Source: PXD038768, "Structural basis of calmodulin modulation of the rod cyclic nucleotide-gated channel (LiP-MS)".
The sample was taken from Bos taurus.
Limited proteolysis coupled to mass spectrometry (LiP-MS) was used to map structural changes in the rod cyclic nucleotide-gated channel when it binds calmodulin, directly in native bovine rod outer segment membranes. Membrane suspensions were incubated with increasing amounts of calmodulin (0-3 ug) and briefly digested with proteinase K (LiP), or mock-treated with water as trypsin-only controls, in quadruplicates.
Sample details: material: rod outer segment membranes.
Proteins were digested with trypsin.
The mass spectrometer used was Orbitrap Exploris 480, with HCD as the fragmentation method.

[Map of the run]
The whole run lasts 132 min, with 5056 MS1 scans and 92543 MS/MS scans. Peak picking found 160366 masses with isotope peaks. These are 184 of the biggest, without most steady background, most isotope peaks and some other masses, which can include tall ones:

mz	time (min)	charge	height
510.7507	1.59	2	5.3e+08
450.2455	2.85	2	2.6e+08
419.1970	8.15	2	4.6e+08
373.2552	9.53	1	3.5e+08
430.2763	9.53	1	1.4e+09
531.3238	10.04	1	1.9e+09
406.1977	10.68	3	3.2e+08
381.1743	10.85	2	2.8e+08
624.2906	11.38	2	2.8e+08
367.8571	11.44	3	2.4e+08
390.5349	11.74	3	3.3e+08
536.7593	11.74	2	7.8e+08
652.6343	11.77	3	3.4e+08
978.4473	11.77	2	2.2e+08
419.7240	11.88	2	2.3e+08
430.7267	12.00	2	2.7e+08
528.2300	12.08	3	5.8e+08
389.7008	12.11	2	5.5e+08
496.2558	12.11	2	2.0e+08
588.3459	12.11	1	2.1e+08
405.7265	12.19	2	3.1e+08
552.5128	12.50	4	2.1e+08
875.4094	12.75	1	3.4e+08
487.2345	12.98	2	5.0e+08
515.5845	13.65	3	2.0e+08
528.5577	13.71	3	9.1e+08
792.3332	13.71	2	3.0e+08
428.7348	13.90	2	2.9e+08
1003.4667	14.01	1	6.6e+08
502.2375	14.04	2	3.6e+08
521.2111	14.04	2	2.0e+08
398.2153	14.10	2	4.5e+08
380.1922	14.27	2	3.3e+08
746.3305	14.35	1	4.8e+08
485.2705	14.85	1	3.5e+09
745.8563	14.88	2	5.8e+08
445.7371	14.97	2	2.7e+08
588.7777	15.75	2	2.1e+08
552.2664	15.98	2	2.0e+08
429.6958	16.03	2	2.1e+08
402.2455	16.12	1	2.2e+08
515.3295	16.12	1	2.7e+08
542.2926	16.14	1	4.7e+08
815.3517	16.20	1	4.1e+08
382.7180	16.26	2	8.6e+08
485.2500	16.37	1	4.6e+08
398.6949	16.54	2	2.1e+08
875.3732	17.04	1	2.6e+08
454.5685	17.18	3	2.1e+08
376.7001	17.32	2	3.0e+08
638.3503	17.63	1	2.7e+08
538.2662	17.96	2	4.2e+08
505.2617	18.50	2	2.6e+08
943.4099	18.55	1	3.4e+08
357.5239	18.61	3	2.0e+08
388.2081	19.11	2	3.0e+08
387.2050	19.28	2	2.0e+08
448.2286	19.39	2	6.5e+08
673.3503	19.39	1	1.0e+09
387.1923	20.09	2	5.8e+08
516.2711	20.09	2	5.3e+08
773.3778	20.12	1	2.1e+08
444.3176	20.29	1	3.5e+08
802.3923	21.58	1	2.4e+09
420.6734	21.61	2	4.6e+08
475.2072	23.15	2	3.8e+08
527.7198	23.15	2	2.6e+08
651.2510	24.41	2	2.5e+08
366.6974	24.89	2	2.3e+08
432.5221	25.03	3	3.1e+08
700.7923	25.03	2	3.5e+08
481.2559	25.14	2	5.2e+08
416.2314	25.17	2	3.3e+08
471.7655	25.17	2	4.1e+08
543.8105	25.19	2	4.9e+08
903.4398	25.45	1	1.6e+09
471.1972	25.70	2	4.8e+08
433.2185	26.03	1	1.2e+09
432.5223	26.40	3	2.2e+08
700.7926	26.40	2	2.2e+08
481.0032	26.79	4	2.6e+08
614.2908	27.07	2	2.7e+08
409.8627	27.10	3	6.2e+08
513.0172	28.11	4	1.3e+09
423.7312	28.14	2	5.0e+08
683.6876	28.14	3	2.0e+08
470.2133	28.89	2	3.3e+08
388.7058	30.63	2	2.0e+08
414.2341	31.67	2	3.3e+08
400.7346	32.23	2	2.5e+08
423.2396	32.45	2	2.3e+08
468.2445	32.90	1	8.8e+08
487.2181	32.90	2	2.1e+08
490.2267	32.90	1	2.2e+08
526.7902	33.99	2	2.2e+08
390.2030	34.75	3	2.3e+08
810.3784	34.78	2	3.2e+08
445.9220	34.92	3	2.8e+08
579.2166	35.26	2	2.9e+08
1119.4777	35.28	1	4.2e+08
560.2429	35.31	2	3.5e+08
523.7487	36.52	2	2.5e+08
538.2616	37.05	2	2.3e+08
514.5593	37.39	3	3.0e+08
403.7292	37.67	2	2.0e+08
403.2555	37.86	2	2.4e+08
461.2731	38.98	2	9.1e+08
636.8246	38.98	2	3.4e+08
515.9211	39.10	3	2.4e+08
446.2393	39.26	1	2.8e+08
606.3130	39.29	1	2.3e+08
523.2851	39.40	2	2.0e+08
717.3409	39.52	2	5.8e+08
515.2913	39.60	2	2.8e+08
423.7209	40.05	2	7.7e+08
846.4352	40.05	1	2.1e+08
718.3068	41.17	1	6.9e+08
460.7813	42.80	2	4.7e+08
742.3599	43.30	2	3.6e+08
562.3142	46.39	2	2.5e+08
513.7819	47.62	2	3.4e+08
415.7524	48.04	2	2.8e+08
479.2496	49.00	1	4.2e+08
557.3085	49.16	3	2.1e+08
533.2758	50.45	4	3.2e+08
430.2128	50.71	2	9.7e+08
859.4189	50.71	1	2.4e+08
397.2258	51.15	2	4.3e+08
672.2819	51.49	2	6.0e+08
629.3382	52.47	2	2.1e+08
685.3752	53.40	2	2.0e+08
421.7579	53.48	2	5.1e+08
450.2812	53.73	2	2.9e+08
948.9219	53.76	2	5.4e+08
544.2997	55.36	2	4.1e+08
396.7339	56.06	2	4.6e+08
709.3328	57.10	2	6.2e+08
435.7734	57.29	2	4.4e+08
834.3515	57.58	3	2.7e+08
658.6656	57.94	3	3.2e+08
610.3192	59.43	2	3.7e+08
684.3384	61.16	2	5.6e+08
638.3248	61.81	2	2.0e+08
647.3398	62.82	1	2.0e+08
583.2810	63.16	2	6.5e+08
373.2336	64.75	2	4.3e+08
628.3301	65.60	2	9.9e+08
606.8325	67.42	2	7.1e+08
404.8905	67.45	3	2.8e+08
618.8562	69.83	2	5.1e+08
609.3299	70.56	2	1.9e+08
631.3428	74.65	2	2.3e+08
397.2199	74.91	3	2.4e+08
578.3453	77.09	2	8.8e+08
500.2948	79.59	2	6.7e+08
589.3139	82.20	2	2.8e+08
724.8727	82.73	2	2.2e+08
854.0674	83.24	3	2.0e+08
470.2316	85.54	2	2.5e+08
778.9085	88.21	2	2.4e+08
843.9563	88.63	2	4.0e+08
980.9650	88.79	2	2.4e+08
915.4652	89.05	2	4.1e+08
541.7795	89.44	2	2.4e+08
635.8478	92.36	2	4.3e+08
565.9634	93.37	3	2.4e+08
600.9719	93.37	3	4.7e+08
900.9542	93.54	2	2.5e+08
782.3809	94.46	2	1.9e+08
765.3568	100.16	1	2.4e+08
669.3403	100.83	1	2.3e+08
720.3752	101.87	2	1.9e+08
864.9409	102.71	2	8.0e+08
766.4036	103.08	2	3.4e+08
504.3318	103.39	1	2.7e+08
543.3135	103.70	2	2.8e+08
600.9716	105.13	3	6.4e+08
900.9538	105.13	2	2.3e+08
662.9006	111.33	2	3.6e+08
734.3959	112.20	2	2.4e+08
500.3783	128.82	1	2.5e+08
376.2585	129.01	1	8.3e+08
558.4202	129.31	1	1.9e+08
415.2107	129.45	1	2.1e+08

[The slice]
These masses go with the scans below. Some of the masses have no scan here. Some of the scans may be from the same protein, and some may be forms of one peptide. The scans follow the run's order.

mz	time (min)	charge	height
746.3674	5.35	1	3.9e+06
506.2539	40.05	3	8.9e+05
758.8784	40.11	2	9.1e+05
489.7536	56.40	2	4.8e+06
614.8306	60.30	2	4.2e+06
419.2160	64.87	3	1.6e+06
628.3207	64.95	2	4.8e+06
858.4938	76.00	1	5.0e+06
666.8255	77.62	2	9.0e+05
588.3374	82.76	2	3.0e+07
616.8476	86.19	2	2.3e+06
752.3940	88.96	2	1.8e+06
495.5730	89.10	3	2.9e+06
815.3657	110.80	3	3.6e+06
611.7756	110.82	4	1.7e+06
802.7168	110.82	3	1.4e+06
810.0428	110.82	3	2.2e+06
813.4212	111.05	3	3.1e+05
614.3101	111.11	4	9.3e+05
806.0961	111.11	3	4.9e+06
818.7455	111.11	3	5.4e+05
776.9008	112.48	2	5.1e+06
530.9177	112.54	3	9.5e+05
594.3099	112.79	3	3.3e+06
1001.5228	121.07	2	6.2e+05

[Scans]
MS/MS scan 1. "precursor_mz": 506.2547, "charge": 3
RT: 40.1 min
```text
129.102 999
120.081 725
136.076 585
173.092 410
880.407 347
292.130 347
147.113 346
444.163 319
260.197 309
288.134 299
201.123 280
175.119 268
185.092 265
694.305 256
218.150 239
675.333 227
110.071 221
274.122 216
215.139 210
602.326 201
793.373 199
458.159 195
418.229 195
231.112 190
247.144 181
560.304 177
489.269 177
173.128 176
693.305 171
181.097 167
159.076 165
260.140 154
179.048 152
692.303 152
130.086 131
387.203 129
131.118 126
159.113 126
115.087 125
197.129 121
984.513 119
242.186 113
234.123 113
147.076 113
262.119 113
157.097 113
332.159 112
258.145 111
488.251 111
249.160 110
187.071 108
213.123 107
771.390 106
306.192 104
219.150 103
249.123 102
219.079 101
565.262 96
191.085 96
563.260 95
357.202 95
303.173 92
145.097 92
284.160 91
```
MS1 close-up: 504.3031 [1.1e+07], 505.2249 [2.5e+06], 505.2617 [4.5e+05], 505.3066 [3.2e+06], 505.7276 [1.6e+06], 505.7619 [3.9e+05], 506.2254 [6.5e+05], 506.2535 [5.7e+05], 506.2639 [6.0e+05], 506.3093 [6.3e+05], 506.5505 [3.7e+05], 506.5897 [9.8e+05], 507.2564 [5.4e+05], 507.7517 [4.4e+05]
Putative IDs:
#1 IKVADDEADAAAEAK	0.99
Matched peaks: 147.113 y1, 218.150 y2, 418.229 y4, 489.269 y5, 560.304 y6, 675.333 y7, 242.186 b2, 771.390 b7, 129.102 y1-H2O, 130.086 y1-NH3, 201.123 y2-NH3

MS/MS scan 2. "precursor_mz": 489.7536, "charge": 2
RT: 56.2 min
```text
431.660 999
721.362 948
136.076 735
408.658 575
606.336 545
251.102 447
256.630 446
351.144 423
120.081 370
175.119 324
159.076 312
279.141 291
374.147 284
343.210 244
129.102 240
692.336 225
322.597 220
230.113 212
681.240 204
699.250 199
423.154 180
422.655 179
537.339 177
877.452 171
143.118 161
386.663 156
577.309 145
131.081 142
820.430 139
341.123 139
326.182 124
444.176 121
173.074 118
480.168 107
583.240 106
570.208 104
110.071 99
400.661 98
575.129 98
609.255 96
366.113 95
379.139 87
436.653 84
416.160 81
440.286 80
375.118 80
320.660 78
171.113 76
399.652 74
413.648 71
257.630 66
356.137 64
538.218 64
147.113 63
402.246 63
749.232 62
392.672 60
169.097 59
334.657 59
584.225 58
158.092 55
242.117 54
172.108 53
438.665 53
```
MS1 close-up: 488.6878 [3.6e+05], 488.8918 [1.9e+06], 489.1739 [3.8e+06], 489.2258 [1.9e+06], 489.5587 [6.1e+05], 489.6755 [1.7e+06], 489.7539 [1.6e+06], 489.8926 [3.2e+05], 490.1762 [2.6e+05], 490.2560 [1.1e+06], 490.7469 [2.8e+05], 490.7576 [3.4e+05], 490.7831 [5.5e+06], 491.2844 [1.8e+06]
Putative IDs:
#1 TGVDGFQVR	0.99
Matched peaks: 175.119 y1, 402.246 y3, 606.336 y5, 721.362 y6, 820.430 y7, 877.452 y8, 159.076 b2, 158.092 y1-NH3, 131.081 a2, 120.081 immonium F

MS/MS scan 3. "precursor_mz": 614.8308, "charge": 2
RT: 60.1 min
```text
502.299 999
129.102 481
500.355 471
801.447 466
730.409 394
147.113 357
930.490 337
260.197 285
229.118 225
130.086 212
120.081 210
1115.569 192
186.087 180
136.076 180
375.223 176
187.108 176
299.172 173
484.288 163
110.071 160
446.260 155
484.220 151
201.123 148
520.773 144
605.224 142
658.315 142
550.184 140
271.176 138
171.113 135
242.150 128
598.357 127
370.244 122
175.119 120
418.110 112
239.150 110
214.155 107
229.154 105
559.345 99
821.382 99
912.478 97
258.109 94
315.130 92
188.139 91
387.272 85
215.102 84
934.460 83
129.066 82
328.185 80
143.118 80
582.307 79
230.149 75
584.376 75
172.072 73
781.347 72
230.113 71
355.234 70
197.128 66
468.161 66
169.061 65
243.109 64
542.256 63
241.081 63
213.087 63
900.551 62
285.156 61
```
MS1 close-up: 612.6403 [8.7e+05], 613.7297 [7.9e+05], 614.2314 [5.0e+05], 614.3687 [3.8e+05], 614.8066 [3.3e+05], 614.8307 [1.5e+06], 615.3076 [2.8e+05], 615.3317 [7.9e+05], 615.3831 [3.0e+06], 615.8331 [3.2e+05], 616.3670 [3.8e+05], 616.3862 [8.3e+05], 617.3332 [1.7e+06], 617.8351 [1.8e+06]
Putative IDs:
#1 LGQEAGNLADLK	0.99
Matched peaks: 147.113 y1, 260.197 y2, 375.223 y3, 446.260 y4, 559.345 y5, 730.409 y7, 801.447 y8, 930.490 y9, 1115.569 y11, 171.113 b2, 299.172 b3, 129.102 y1-H2O, 130.086 y1-NH3, 912.478 y9-H2O, 520.773 y10-H2O²⁺, 143.118 a2, 271.176 a3, 243.109 internal-AGN, 258.109 internal-EAG, 285.156 internal-GNL, 315.130 internal-GQE

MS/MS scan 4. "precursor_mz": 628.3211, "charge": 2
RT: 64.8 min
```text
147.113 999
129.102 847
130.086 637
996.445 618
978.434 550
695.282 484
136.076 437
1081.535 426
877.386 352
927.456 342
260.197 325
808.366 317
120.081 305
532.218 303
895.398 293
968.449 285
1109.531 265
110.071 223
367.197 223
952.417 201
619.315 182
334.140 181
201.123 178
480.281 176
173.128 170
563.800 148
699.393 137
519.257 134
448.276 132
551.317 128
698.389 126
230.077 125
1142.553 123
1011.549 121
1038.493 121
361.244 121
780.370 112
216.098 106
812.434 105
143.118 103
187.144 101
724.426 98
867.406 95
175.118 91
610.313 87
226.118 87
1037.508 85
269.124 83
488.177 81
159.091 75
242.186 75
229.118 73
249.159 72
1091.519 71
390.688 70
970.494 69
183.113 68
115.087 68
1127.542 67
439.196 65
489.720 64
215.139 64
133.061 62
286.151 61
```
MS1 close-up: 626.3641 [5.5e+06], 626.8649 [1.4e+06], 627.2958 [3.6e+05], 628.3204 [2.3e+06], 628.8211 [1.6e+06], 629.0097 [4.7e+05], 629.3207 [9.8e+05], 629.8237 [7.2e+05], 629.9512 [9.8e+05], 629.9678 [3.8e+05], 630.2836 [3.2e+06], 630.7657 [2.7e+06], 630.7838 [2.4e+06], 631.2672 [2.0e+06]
Putative IDs:
#1 ERMDYLSTLK	0.99
Matched peaks: 147.113 y1, 260.197 y2, 361.244 y3, 448.276 y4, 724.426 y6, 970.494 y8, 563.800 y9²⁺, 286.151 b2, 532.218 b4, 695.282 b5, 808.366 b6, 895.398 b7, 996.445 b8, 1109.531 b9, 129.102 y1-H2O, 130.086 y1-NH3, 242.186 y2-H2O, 269.124 b2-NH3, 877.386 b7-H2O, 439.196 b7-H2O²⁺, 978.434 b8-H2O, 489.720 b8-H2O²⁺, 1091.519 b9-H2O, 780.370 a6, 867.406 a7, 968.449 a8, 1081.535 a9, 619.315 precursor-H2O²⁺, 173.128 internal-LS-CO, 183.113 internal-LS-H2O, 187.144 internal-TL-CO, 201.123 internal-LS, 215.139 internal-TL, 136.076 immonium Y

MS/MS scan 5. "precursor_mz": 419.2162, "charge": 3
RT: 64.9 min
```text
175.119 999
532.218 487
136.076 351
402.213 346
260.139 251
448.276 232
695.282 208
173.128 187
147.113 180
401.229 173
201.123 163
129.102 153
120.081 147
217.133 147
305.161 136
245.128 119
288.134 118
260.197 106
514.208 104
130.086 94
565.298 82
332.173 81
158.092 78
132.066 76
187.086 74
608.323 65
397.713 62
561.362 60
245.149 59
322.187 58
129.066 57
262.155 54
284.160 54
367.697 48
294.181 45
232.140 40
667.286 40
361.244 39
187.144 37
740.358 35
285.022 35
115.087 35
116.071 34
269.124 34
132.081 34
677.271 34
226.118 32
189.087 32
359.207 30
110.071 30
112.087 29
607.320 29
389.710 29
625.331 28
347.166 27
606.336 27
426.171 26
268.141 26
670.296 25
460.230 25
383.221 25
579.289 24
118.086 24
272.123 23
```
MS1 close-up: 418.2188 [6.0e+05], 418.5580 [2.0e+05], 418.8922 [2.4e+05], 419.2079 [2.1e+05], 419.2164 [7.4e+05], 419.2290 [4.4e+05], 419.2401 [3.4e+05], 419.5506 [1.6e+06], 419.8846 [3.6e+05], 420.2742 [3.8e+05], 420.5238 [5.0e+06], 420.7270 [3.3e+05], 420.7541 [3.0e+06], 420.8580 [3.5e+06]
The same neutral mass as scan 4, at another charge and at about the same time. The peaks in common include that scan's b4, b5, y1, y2, y3 and y4.
Putative IDs:
#1 ERMDYLSTLK	0.99
Matched peaks: 147.113 y1, 260.197 y2, 361.244 y3, 448.276 y4, 561.362 y5, 532.218 b4, 695.282 b5, 129.102 y1-H2O, 130.086 y1-NH3, 268.141 b2-H2O, 269.124 b2-NH3, 514.208 b4-H2O, 677.271 b5-H2O, 667.286 a5, 112.087 immonium R-NH3, 136.076 immonium Y

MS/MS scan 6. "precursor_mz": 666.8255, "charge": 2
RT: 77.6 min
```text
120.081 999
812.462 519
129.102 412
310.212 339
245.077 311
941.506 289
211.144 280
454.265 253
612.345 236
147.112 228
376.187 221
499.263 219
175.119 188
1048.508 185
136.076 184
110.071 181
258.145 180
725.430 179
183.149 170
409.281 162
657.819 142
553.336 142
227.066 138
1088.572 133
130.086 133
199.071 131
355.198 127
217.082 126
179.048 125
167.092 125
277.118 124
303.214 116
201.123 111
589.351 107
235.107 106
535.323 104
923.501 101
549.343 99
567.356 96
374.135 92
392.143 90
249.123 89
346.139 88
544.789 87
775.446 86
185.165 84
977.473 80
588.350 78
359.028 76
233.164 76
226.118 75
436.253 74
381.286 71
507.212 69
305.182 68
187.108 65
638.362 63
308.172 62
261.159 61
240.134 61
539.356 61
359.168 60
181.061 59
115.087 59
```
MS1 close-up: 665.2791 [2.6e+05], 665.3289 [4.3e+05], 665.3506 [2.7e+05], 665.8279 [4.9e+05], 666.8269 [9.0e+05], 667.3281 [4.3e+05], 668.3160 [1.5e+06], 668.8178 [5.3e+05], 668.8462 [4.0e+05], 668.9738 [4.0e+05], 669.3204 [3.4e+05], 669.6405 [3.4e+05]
Putative IDs:
#1 EDFESLLH[Carbamidomethyl]SAK	0.90
Matched peaks: 147.112 y1, 305.182 y3, 499.263 y4, 612.345 y5, 725.430 y6, 812.462 y7, 941.506 y8, 1088.572 y9, 544.789 y9²⁺, 245.077 b2, 392.143 b3, 129.102 y1-H2O, 130.086 y1-NH3, 201.123 y2-NH3, 923.501 y8-H2O, 227.066 b2-H2O, 374.135 b3-H2O, 217.082 a2, 657.819 precursor-H2O²⁺, 249.123 internal-FE-CO, 277.118 internal-FE, 308.172 internal-LH[Carbamidomethyl], 110.071 immonium H, 120.081 immonium F

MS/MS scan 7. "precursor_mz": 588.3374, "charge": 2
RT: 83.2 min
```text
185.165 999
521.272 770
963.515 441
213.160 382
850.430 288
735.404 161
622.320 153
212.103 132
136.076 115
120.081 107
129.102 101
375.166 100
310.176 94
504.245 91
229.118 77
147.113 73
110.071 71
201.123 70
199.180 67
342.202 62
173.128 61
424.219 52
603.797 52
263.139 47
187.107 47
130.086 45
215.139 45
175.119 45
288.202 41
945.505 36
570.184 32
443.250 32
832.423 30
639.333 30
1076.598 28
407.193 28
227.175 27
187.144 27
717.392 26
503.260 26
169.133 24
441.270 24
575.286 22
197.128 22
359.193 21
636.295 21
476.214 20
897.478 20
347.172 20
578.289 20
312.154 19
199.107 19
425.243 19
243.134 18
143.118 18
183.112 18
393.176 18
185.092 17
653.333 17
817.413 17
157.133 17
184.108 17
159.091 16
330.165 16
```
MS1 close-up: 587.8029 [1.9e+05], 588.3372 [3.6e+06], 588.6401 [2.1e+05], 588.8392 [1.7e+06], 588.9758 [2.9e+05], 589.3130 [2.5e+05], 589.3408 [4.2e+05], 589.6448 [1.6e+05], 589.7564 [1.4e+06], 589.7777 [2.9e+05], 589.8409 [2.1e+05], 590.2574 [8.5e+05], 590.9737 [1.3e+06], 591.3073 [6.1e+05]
Putative IDs:
#1 VILDLTPNYK	0.99
Matched peaks: 147.113 y1, 310.176 y2, 424.219 y3, 521.272 y4, 622.320 y5, 735.404 y6, 850.430 y7, 963.515 y8, 1076.598 y9, 213.160 b2, 441.270 b4, 129.102 y1-H2O, 130.086 y1-NH3, 407.193 y3-NH3, 503.260 y4-H2O, 504.245 y4-NH3, 717.392 y6-H2O, 832.423 y7-H2O, 945.505 y8-H2O, 185.165 a2, 184.108 internal-PN-CO, 187.144 internal-LT-CO, 197.128 internal-LT-H2O, 199.107 internal-TP, 199.180 internal-IL-CO, 201.123 internal-LD-CO, 212.103 internal-PN, 215.139 internal-LT, 227.175 internal-IL, 229.118 internal-LD, 312.154 internal-DLT-H2O, 330.165 internal-DLT, 342.202 internal-ILD, 375.166 internal-PNY, 443.250 internal-LDLT, 476.214 internal-TPNY, 136.076 immonium Y

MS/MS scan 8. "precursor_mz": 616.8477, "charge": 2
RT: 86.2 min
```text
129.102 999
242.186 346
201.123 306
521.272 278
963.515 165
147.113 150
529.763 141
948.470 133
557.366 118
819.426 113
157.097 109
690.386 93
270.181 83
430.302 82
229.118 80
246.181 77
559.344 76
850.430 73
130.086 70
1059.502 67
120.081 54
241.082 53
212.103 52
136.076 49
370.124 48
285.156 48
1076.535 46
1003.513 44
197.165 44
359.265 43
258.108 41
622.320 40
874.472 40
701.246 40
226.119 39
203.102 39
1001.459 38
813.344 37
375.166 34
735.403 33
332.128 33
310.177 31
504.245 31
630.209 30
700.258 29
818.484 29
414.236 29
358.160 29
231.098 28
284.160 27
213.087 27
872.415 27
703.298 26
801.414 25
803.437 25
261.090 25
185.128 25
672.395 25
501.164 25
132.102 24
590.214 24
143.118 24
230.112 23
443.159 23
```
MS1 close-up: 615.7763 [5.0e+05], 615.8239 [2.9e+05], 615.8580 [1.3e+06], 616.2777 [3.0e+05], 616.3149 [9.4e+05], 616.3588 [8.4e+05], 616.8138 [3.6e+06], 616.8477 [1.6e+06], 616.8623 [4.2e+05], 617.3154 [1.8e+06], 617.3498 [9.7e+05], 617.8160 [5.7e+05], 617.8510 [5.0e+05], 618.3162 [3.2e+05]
Compared with scan 7, this peptide measures about 57.02 Da heavier. Recurring here: that scan's y1, y2, y4, y5, y6, y7 and y8. Shifted by that mass: scan 7's b2 to 270.181.
Putative IDs:
#1 [Carbamidomethyl]-VILDLTPNYK	0.90
Matched peaks: 147.113 y1, 310.177 y2, 521.272 y4, 622.320 y5, 735.403 y6, 850.430 y7, 963.515 y8, 157.097 b1, 270.181 b2, 130.086 y1-NH3, 504.245 y4-NH3, 129.102 a1, 242.186 a2, 201.123 internal-LD-CO, 212.103 internal-PN, 229.118 internal-LD, 375.166 internal-PNY, 136.076 immonium Y

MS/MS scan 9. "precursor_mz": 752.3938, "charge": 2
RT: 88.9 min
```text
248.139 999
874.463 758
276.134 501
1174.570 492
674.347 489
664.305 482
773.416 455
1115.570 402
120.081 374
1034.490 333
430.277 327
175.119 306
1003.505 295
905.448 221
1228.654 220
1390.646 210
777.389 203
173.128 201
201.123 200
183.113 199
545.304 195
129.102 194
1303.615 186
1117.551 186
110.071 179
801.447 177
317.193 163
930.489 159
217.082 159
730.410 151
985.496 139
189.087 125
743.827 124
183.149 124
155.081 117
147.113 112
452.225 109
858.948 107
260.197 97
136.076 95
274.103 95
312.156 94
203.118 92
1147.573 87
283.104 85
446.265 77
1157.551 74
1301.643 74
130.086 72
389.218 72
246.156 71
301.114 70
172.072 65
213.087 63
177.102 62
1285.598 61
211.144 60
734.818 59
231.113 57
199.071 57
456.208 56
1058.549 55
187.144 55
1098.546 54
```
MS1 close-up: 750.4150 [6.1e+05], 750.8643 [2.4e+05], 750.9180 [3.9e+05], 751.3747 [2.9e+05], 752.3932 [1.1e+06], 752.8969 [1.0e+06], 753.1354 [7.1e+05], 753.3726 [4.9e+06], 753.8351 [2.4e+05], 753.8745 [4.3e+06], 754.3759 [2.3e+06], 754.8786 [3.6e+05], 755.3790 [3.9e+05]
Relative to scan 3, the neutral mass is about 275.13 Da heavier. Shared peaks include that scan's y1, y2, y4, y7, y8, y9 and y11.
Putative IDs:
#1 [Carbamidomethyl]-AFLGQEAGNLADLK	0.65
#2 anything else	0.35
Matched peaks: 147.113 y1, 260.197 y2, 446.265 y4, 730.410 y7, 801.447 y8, 930.489 y9, 1058.549 y10, 1115.570 y11, 1228.654 y12, 276.134 b2, 389.218 b3, 129.102 y1-H2O, 130.086 y1-NH3, 1098.546 y11-NH3, 248.139 a2, 120.081 immonium F

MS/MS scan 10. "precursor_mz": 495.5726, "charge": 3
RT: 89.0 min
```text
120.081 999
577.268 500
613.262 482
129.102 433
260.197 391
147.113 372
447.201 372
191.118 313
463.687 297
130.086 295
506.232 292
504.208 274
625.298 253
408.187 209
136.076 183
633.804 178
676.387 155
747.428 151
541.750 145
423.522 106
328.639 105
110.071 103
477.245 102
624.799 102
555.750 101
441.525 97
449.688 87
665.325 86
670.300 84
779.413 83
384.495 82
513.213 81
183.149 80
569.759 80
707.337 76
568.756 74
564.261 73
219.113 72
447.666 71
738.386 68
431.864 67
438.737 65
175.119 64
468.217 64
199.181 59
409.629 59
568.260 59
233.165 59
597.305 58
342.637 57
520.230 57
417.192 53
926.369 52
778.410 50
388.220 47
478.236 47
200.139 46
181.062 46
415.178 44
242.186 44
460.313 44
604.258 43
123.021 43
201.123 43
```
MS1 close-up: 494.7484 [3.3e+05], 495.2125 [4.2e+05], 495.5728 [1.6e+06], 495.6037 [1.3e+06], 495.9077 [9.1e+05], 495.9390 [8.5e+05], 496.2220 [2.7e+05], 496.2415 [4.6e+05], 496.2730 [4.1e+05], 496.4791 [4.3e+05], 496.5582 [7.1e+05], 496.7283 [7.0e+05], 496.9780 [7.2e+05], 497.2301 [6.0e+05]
Putative IDs:
#1 AFLGQEAGNLADLK + a calcium ion in place of two protons (+37.947 Da) (site open)	0.40
#2 anything else	0.60
Matched peaks: 147.113 y1, 260.197 y2, 633.804 y12²⁺, 707.337 y13²⁺, 219.113 b2, 926.369 b9, 129.102 y1-H2O, 130.086 y1-NH3, 242.186 y2-H2O, 568.260 y11-H2O²⁺, 624.799 y12-H2O²⁺, 191.118 a2, 120.081 immonium F

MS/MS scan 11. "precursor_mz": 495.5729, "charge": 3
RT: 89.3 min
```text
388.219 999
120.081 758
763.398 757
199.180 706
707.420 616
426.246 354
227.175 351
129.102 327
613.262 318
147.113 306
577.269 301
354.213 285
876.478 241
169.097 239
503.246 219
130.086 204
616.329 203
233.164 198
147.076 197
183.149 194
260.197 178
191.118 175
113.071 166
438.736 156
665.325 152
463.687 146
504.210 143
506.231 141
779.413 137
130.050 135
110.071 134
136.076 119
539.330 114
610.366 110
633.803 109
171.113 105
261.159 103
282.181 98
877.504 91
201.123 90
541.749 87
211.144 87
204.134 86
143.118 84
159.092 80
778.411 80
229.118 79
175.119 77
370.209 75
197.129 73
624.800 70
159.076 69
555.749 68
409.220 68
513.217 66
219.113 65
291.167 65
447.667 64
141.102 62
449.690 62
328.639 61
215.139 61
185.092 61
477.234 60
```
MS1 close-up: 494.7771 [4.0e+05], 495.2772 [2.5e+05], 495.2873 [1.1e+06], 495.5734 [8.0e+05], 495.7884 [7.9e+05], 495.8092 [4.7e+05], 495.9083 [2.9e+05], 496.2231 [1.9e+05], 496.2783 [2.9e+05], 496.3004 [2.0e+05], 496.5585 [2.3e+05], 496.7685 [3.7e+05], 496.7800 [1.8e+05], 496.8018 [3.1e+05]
Putative IDs:
#1 AFLGQEAGNLADLK with a calcium ion in place of two protons (+37.947 Da) (unlocalised)	0.40
#2 anything else	0.60
Matched peaks: 147.113 y1, 260.197 y2, 633.803 y12²⁺, 219.113 b2, 129.102 y1-H2O, 130.086 y1-NH3, 624.800 y12-H2O²⁺, 191.118 a2, 120.081 immonium F

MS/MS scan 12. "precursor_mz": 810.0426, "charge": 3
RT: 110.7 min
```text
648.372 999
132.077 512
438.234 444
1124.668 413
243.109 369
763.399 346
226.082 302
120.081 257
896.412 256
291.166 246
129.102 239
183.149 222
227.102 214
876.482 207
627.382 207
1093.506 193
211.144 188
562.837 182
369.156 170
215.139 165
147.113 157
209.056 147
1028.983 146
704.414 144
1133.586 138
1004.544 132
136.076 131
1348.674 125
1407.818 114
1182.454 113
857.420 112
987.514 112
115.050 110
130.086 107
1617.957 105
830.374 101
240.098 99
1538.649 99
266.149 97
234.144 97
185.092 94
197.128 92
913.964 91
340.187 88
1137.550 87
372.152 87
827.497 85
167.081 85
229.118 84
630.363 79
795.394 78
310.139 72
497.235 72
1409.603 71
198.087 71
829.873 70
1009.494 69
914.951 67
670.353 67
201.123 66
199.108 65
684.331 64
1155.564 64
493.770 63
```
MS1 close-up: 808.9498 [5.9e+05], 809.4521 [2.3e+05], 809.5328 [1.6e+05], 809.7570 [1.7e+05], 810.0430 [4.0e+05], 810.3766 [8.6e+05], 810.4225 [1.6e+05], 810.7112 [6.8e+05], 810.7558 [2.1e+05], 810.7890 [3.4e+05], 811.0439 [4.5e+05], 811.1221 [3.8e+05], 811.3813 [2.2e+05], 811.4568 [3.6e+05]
Putative IDs:
#1 NQEDDLTETNLEQIDPIFGSK with a sodium ion in place of a proton (+21.982 Da); the site is not settled	0.90
Matched peaks: 147.113 y1, 234.144 y2, 291.166 y3, 438.234 y4, 648.372 y6, 763.399 y7, 876.482 y8, 1004.544 y9, 1155.564 y10, 857.420 y15²⁺, 913.964 y16²⁺, 1028.983 y18²⁺, 1093.506 y19²⁺, 243.109 b2, 372.152 b3, 129.102 y1-H2O, 130.086 y1-NH3, 630.363 y6-H2O, 987.514 y9-NH3, 493.770 y9-H2O²⁺, 1137.550 y10-H2O, 226.082 b2-NH3, 183.149 internal-PI-CO, 197.128 internal-LT-H2O, 201.123 internal-DL-CO, 211.144 internal-PI, 215.139 internal-LT, 229.118 internal-DL, 120.081 immonium F

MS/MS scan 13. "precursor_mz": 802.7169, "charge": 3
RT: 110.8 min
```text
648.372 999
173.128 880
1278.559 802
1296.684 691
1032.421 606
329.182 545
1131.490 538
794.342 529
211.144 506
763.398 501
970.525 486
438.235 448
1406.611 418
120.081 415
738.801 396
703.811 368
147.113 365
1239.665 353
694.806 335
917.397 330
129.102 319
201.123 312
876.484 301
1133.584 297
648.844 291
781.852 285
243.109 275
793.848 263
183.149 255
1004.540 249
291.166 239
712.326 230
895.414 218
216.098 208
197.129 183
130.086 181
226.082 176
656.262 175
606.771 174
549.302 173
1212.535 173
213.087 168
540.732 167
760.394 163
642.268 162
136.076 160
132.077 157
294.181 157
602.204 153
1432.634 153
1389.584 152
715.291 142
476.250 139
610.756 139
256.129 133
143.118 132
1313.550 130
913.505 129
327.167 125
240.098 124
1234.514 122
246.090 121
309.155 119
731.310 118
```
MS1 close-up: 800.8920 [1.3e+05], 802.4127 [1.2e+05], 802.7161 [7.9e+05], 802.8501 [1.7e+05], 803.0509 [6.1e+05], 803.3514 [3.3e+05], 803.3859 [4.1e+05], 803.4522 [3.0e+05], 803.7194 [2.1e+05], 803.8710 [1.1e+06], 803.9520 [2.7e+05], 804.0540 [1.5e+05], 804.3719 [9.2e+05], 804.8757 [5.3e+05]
Compared with scan 12, this peptide measures about 21.98 Da lighter. Shared peaks include that scan's b2, y1, y3, y4, y6, y7, y8 and y9. Shifted by that mass: that scan's y10 to 1133.584.
Putative IDs:
#1 NQEDDLTETNLEQIDPIFGSK	0.99
Matched peaks: 147.113 y1, 291.166 y3, 438.235 y4, 648.372 y6, 763.398 y7, 876.484 y8, 1004.540 y9, 1133.584 y10, 243.109 b2, 602.204 b5, 715.291 b6, 129.102 y1-H2O, 130.086 y1-NH3, 226.082 b2-NH3, 329.182 internal-TNL, 120.081 immonium F

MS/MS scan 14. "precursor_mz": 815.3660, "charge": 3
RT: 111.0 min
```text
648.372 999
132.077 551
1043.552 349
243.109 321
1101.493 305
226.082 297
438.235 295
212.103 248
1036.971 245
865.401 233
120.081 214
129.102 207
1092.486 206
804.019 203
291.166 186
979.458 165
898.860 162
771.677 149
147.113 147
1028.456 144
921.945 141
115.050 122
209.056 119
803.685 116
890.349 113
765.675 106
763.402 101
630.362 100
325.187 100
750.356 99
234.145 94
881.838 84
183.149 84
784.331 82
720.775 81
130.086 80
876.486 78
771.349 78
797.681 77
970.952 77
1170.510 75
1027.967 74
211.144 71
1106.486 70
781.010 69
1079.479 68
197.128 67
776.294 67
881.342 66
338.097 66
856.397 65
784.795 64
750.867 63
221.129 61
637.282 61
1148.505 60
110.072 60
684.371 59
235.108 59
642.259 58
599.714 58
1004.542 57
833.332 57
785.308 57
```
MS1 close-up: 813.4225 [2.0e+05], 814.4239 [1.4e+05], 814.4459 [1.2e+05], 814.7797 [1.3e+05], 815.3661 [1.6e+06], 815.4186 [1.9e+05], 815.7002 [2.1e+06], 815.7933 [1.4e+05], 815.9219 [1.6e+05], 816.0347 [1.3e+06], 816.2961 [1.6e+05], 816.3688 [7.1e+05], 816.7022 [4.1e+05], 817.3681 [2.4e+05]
Compared with scan 13, this peptide measures about 37.95 Da heavier. Shared peaks include scan 13's b2, y1, y3, y4, y6, y7, y8 and y9.
Putative IDs:
#1 NQEDDLTETNLEQIDPIFGSK, carrying a potassium ion in place of a proton (+37.956 Da) at an undetermined site	0.90
Matched peaks: 147.113 y1, 234.145 y2, 291.166 y3, 438.235 y4, 648.372 y6, 763.402 y7, 876.486 y8, 1004.542 y9, 750.356 y13²⁺, 865.401 y15²⁺, 921.945 y16²⁺, 979.458 y17²⁺, 1036.971 y18²⁺, 1101.493 y19²⁺, 243.109 b2, 129.102 y1-H2O, 130.086 y1-NH3, 630.362 y6-H2O, 856.397 y15-H2O²⁺, 970.952 y17-NH3²⁺, 1027.967 y18-H2O²⁺, 1028.456 y18-NH3²⁺, 1092.486 y19-H2O²⁺, 226.082 b2-NH3, 183.149 internal-PI-CO, 211.144 internal-PI, 120.081 immonium F

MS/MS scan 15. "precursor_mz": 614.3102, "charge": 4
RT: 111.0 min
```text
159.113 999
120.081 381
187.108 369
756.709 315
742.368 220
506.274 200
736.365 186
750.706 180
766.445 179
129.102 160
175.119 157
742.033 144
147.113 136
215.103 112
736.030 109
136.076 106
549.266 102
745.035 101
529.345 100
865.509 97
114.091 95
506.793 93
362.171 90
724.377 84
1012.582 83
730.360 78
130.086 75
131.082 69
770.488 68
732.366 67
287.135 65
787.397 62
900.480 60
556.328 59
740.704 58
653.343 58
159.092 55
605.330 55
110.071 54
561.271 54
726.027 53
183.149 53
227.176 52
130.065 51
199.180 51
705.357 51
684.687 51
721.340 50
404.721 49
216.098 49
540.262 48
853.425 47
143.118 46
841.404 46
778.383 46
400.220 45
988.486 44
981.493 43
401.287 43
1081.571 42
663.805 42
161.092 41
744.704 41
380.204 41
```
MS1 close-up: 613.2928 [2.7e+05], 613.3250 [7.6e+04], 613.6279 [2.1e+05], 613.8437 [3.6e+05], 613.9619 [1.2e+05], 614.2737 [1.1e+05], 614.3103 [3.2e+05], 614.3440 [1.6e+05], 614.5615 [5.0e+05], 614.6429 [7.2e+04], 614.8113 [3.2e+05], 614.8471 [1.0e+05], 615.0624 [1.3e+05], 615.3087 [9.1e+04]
Putative IDs:
#1 SVSEDRLLIAGTDSSDLQQILR, carrying a calcium ion in place of two protons (+37.947 Da) at an undetermined site	0.40
#2 anything else	0.60
Matched peaks: 175.119 y1, 401.287 y3, 529.345 y4, 770.488 y6, 549.266 y9²⁺, 721.340 y13²⁺, 684.687 y18³⁺, 756.709 y20³⁺, 187.108 b2, 787.397 b7, 900.480 b8, 540.262 y9-H2O²⁺, 159.113 a2

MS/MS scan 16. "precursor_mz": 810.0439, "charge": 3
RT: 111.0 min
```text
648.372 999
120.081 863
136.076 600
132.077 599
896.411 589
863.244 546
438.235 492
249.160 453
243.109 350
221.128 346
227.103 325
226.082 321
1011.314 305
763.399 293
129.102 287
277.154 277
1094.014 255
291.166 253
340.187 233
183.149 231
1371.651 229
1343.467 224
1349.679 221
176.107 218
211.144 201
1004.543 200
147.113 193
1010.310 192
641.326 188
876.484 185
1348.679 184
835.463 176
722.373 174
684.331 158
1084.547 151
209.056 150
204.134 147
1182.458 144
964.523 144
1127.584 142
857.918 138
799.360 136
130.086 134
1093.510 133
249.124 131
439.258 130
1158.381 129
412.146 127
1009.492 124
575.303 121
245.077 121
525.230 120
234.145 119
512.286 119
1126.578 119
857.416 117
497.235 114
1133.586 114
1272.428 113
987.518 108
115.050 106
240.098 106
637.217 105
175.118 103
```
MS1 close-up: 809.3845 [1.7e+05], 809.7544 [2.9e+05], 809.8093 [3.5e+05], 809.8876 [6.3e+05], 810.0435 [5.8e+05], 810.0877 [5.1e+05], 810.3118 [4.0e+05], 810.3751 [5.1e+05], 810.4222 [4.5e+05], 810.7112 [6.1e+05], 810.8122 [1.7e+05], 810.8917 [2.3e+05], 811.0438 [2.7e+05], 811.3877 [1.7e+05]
The same precursor as scan 12 and at about the same time. A modification may sit on another residue here, which would move the fragments between the two sites. Shared peaks include that scan's y3, y4, y6, y7, y8, y9, y15²⁺ and y19²⁺.
Putative IDs:
#1 NQEDDLTETNLEQIDPIFGSK, carrying a sodium ion in place of a proton (+21.982 Da) at an undetermined site	0.90
Matched peaks: 147.113 y1, 234.145 y2, 291.166 y3, 438.235 y4, 648.372 y6, 763.399 y7, 876.484 y8, 1004.543 y9, 1133.586 y10, 857.416 y15²⁺, 1093.510 y19²⁺, 243.109 b2, 1182.458 b10, 129.102 y1-H2O, 130.086 y1-NH3, 987.518 y9-NH3, 722.373 y13-H2O²⁺, 226.082 b2-NH3, 439.258 internal-IDPI, 120.081 immonium F, 857.918 y15²⁺+i, 1094.014 y19²⁺+i

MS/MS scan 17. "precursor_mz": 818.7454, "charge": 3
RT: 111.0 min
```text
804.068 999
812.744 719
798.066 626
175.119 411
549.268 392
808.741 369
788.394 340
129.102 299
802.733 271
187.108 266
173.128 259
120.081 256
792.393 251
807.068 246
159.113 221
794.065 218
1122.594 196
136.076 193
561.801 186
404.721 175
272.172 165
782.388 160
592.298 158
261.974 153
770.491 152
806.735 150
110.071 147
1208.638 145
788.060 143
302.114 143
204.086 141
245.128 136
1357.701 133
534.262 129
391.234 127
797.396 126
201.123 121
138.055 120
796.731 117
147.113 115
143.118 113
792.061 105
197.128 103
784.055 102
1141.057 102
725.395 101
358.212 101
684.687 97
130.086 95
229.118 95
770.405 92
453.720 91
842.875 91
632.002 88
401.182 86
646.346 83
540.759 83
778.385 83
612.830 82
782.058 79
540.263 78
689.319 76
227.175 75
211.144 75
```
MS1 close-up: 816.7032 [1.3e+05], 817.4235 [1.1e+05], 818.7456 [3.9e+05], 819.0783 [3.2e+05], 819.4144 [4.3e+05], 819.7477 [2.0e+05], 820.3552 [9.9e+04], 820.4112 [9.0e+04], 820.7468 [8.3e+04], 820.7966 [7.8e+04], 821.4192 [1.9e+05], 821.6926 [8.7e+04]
Putative IDs: unassigned

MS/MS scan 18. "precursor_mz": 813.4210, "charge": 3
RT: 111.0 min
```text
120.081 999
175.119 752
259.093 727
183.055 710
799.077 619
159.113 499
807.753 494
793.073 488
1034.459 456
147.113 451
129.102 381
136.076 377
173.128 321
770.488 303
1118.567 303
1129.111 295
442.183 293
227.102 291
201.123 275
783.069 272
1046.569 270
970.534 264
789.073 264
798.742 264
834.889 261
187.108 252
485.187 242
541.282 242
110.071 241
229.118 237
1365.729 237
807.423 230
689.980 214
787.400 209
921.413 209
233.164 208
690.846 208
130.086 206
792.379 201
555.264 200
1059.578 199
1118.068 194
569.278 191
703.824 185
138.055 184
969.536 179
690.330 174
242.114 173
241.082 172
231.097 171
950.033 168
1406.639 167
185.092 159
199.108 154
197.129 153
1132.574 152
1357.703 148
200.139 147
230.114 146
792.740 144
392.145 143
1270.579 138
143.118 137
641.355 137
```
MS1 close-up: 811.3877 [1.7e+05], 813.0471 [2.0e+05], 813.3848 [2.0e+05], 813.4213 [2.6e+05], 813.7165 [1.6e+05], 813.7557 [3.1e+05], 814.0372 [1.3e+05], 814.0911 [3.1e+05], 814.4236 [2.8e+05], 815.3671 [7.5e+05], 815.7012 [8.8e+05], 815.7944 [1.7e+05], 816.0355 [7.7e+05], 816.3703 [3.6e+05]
Putative IDs: no confident match

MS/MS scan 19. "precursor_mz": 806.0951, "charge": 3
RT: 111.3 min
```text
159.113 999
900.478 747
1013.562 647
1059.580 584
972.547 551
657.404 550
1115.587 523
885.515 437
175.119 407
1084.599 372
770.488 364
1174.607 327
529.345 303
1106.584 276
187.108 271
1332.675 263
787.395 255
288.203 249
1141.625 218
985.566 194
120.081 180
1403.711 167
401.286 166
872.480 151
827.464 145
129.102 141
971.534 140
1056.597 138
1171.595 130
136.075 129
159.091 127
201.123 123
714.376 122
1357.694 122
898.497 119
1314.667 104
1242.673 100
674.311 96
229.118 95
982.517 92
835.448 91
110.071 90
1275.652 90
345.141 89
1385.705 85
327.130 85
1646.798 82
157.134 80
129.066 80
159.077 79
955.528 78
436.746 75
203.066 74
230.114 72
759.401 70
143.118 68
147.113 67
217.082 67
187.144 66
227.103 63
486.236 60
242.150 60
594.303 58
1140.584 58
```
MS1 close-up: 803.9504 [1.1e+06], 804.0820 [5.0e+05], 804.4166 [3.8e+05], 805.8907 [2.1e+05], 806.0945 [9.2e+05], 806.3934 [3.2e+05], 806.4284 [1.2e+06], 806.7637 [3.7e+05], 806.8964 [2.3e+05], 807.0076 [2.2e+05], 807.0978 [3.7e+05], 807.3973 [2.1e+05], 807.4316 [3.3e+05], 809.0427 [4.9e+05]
Putative IDs:
#1 SVSEDRLLIAGTDSSDLQQILR	0.99
Matched peaks: 175.119 y1, 288.203 y2, 401.286 y3, 529.345 y4, 657.404 y5, 770.488 y6, 885.515 y7, 972.547 y8, 1059.580 y9, 1174.607 y10, 1275.652 y11, 1332.675 y12, 1403.711 y13, 1115.587 y20²⁺, 187.108 b2, 674.311 b6, 787.395 b7, 900.478 b8, 1013.562 b9, 1084.599 b10, 1141.625 b11, 1242.673 b12, 1357.694 b13, 1646.798 b16, 955.528 y8-NH3, 1314.667 y12-H2O, 1385.705 y13-H2O, 1106.584 y20-H2O²⁺, 159.113 a2, 759.401 a7, 872.480 a8, 985.566 a9, 129.066 internal-AG, 159.077 internal-GT, 203.066 internal-DS, 217.082 internal-SE, 230.114 internal-AGT, 242.150 internal-LQ, 345.141 internal-AGTD
Likely co-fragmented peptide: LDENSAFLQFNWK, 2+, precursor 806.39. Ions: 147.113 y1, 229.118 b2, 594.303 y4, 835.448 y6, 982.517 y7, 1140.584 y9

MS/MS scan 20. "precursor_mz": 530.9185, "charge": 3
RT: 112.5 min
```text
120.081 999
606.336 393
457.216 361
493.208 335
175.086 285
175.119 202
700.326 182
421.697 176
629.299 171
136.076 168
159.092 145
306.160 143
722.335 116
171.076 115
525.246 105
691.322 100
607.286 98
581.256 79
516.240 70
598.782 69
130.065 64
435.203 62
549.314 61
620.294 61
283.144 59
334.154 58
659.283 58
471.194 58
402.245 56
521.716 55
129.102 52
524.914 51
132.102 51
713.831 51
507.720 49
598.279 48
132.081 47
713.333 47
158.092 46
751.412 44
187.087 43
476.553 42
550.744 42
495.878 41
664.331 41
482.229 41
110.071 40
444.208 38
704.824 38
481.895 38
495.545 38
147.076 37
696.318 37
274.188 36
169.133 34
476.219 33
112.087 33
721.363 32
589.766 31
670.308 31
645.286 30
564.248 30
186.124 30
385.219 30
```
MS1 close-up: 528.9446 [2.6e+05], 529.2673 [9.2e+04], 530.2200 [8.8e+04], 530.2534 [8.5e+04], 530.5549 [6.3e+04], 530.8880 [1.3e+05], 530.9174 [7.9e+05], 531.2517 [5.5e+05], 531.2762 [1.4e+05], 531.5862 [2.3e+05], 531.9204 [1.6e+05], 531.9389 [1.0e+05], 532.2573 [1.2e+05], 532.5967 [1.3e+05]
Against scan 2, this peptide measures about 612.24 Da heavier. The peaks in common include that scan's y1, y3 and y5.
Putative IDs:
#1 FWLQTGVDGFQVR with a calcium ion in place of two protons (+37.947 Da) (unlocalised)	0.90
Matched peaks: 175.119 y1, 274.188 y2, 402.245 y3, 549.314 y4, 606.336 y5, 629.299 y11²⁺, 722.335 y12²⁺, 481.895 y12³⁺, 334.154 b2, 158.092 y1-NH3, 385.219 y3-NH3, 564.248 y10-NH3²⁺, 620.294 y11-H2O²⁺, 713.333 y12-H2O²⁺, 713.831 y12-NH3²⁺, 306.160 a2, 524.914 precursor-H2O³⁺, 525.246 precursor-NH3³⁺, 112.087 immonium R-NH3, 120.081 immonium F, 159.092 immonium W, 482.229 y12³⁺+i

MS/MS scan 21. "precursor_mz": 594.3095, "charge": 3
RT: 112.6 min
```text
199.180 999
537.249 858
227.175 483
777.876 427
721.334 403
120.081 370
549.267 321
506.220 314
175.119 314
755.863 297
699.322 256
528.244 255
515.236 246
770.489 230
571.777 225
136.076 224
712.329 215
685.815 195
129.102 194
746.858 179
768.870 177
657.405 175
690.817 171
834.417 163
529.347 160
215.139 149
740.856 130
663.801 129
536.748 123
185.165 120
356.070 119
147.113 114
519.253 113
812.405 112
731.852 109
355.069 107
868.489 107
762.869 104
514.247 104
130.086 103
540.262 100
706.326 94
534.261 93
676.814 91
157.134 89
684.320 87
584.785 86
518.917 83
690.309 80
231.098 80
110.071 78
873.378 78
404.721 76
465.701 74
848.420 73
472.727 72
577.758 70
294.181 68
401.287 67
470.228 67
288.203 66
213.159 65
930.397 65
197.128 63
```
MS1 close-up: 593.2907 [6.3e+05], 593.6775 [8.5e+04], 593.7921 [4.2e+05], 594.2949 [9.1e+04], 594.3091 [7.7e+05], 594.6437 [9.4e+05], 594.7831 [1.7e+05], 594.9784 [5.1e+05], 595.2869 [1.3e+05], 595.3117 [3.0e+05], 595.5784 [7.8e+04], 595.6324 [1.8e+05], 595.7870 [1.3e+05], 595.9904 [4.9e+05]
Relative to scan 19, this peptide measures about 635.36 Da lighter. Recurring here: scan 19's y1, y2, y3, y4, y5 and y6.
Putative IDs:
#1 LLIAGTDSSDLQQILR, carrying a calcium ion in place of two protons (+37.947 Da) at an undetermined site	0.90
Matched peaks: 175.119 y1, 288.203 y2, 401.287 y3, 529.347 y4, 657.405 y5, 770.489 y6, 549.267 y9²⁺, 685.815 y12²⁺, 721.334 y13²⁺, 777.876 y14²⁺, 518.917 y14³⁺, 834.417 y15²⁺, 227.175 b2, 540.262 y9-H2O²⁺, 676.814 y12-H2O²⁺, 712.329 y13-H2O²⁺, 768.870 y14-H2O²⁺, 199.180 a2, 519.253 y14³⁺+i

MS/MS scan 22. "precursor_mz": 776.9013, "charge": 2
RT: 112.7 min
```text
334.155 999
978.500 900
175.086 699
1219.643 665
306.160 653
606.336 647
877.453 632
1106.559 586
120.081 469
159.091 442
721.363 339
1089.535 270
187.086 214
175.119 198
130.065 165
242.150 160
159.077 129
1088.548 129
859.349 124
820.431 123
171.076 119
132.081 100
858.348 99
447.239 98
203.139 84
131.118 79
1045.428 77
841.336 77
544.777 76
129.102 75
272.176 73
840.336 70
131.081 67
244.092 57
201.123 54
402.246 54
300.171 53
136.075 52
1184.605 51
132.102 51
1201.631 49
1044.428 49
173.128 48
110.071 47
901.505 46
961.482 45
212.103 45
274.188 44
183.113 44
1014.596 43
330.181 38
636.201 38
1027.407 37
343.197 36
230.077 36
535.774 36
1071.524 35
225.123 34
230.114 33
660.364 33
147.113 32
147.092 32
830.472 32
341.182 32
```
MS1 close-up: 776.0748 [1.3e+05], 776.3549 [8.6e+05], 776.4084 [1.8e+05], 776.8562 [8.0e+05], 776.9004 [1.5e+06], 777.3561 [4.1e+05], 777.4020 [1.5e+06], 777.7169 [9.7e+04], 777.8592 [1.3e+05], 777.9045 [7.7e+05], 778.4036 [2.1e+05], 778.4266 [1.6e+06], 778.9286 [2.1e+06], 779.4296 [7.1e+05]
Compared with scan 20, the neutral mass is about 37.95 Da lighter. The peaks in common include scan 20's b2, y1, y2, y3 and y5.
Putative IDs:
#1 FWLQTGVDGFQVR	0.99
Matched peaks: 175.119 y1, 274.188 y2, 402.246 y3, 606.336 y5, 721.363 y6, 820.431 y7, 877.453 y8, 978.500 y9, 1106.559 y10, 1219.643 y11, 334.155 b2, 447.239 b3, 961.482 y9-NH3, 1088.548 y10-H2O, 1089.535 y10-NH3, 544.777 y10-H2O²⁺, 1201.631 y11-H2O, 306.160 a2, 131.081 internal-TG-CO, 159.077 internal-TG, 212.103 internal-QT-H2O, 230.114 internal-QT, 242.150 internal-LQ, 272.176 internal-WL-CO, 300.171 internal-WL, 343.197 internal-LQT, 120.081 immonium F, 159.091 immonium W

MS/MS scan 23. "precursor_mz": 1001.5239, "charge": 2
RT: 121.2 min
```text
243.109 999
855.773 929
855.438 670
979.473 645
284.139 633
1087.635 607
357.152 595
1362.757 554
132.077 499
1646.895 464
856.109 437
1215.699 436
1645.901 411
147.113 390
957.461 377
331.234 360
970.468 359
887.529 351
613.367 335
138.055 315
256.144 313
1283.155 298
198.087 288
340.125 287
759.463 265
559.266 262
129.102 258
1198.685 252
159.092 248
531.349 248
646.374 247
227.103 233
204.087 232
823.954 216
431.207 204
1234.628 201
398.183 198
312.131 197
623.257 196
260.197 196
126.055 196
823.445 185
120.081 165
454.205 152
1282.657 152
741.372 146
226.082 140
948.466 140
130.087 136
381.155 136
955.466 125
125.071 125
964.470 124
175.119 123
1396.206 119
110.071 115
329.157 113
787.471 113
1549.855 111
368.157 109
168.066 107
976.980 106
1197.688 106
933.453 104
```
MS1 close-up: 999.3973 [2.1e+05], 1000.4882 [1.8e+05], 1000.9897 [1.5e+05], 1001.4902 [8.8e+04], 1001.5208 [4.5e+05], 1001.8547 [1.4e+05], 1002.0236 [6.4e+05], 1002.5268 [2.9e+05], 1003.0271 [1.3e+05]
Putative IDs:
#1 [Carbamidomethyl]-GQNPWFQSIQIDTVAIK	0.65
#2 anything else	0.35
Matched peaks: 147.113 y1, 260.197 y2, 331.234 y3, 531.349 y5, 646.374 y6, 759.463 y7, 887.529 y8, 1087.635 y10, 1215.699 y11, 1362.757 y12, 1645.901 y14, 823.445 y14²⁺, 243.109 b2, 357.152 b3, 454.205 b4, 129.102 y1-H2O, 130.087 y1-NH3, 1197.688 y11-H2O, 226.082 b2-NH3, 340.125 b3-NH3, 623.257 b5-NH3, 329.157 a3, 256.144 internal-PW-CO, 284.139 internal-PW, 398.183 internal-NPW, 431.207 internal-PWF, 559.266 internal-PWFQ, 120.081 immonium F, 159.092 immonium W, 1646.895 y14+i

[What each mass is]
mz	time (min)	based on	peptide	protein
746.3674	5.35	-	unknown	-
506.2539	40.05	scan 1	IKVADDEADAAAEAK	SLC3A2
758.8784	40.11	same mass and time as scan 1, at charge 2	IKVADDEADAAAEAK	SLC3A2
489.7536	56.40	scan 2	TGVDGFQVR	SLC3A2
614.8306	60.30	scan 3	LGQEAGNLADLK	SLC3A2
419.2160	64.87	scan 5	ERMDYLSTLK	SLC3A2
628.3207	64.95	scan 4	ERMDYLSTLK	SLC3A2
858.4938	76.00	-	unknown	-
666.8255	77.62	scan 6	EDFESLLH[Carbamidomethyl]SAK	SLC3A2
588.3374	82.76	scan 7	VILDLTPNYK	SLC3A2
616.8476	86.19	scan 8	[Carbamidomethyl]-VILDLTPNYK	SLC3A2
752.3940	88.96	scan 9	[Carbamidomethyl]-AFLGQEAGNLADLK (uncertain)	SLC3A2, if the peptide is right
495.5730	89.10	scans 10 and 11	AFLGQEAGNLADLK, carrying a calcium ion in place of two protons (+37.947 Da) at an undetermined site (only a guess)	SLC3A2, if the peptide is right
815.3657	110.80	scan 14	NQEDDLTETNLEQIDPIFGSK plus a potassium ion in place of a proton (+37.956 Da), site not determined	SLC3A2
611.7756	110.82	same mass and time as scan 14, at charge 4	NQEDDLTETNLEQIDPIFGSK + a potassium ion in place of a proton (+37.956 Da) (site open)	SLC3A2
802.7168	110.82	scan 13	NQEDDLTETNLEQIDPIFGSK	SLC3A2
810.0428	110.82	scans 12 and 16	NQEDDLTETNLEQIDPIFGSK plus a sodium ion in place of a proton (+21.982 Da), site not determined	SLC3A2
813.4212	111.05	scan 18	unknown	-
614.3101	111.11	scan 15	SVSEDRLLIAGTDSSDLQQILR and a calcium ion in place of two protons (+37.947 Da), position not fixed by the fragments (only a guess)	SLC3A2, if the peptide is right
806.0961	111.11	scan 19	SVSEDRLLIAGTDSSDLQQILR	SLC3A2
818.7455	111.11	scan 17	unknown	-
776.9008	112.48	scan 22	FWLQTGVDGFQVR	SLC3A2
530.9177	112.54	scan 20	FWLQTGVDGFQVR with a calcium ion in place of two protons (+37.947 Da); the site is not settled	SLC3A2
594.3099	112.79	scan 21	LLIAGTDSSDLQQILR, carrying a calcium ion in place of two protons (+37.947 Da) at an undetermined site	SLC3A2
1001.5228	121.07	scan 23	[Carbamidomethyl]-GQNPWFQSIQIDTVAIK (uncertain)	SLC3A2, if the peptide is right

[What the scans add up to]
- Scans 1, 2, 3, 4, 5, 6, 7, 8, 12, 13, 14, 16, 19, 20, 21 and 22: 10 peptides of SLC3A2 protein (SLC3A2, Q08DL0). These scans cover residues 87-101, 175-196, 208-239, 245-254, 278-290 and 311-332 of its 572 residues. Scans 9, 10, 11, 15 and 23 may belong here too.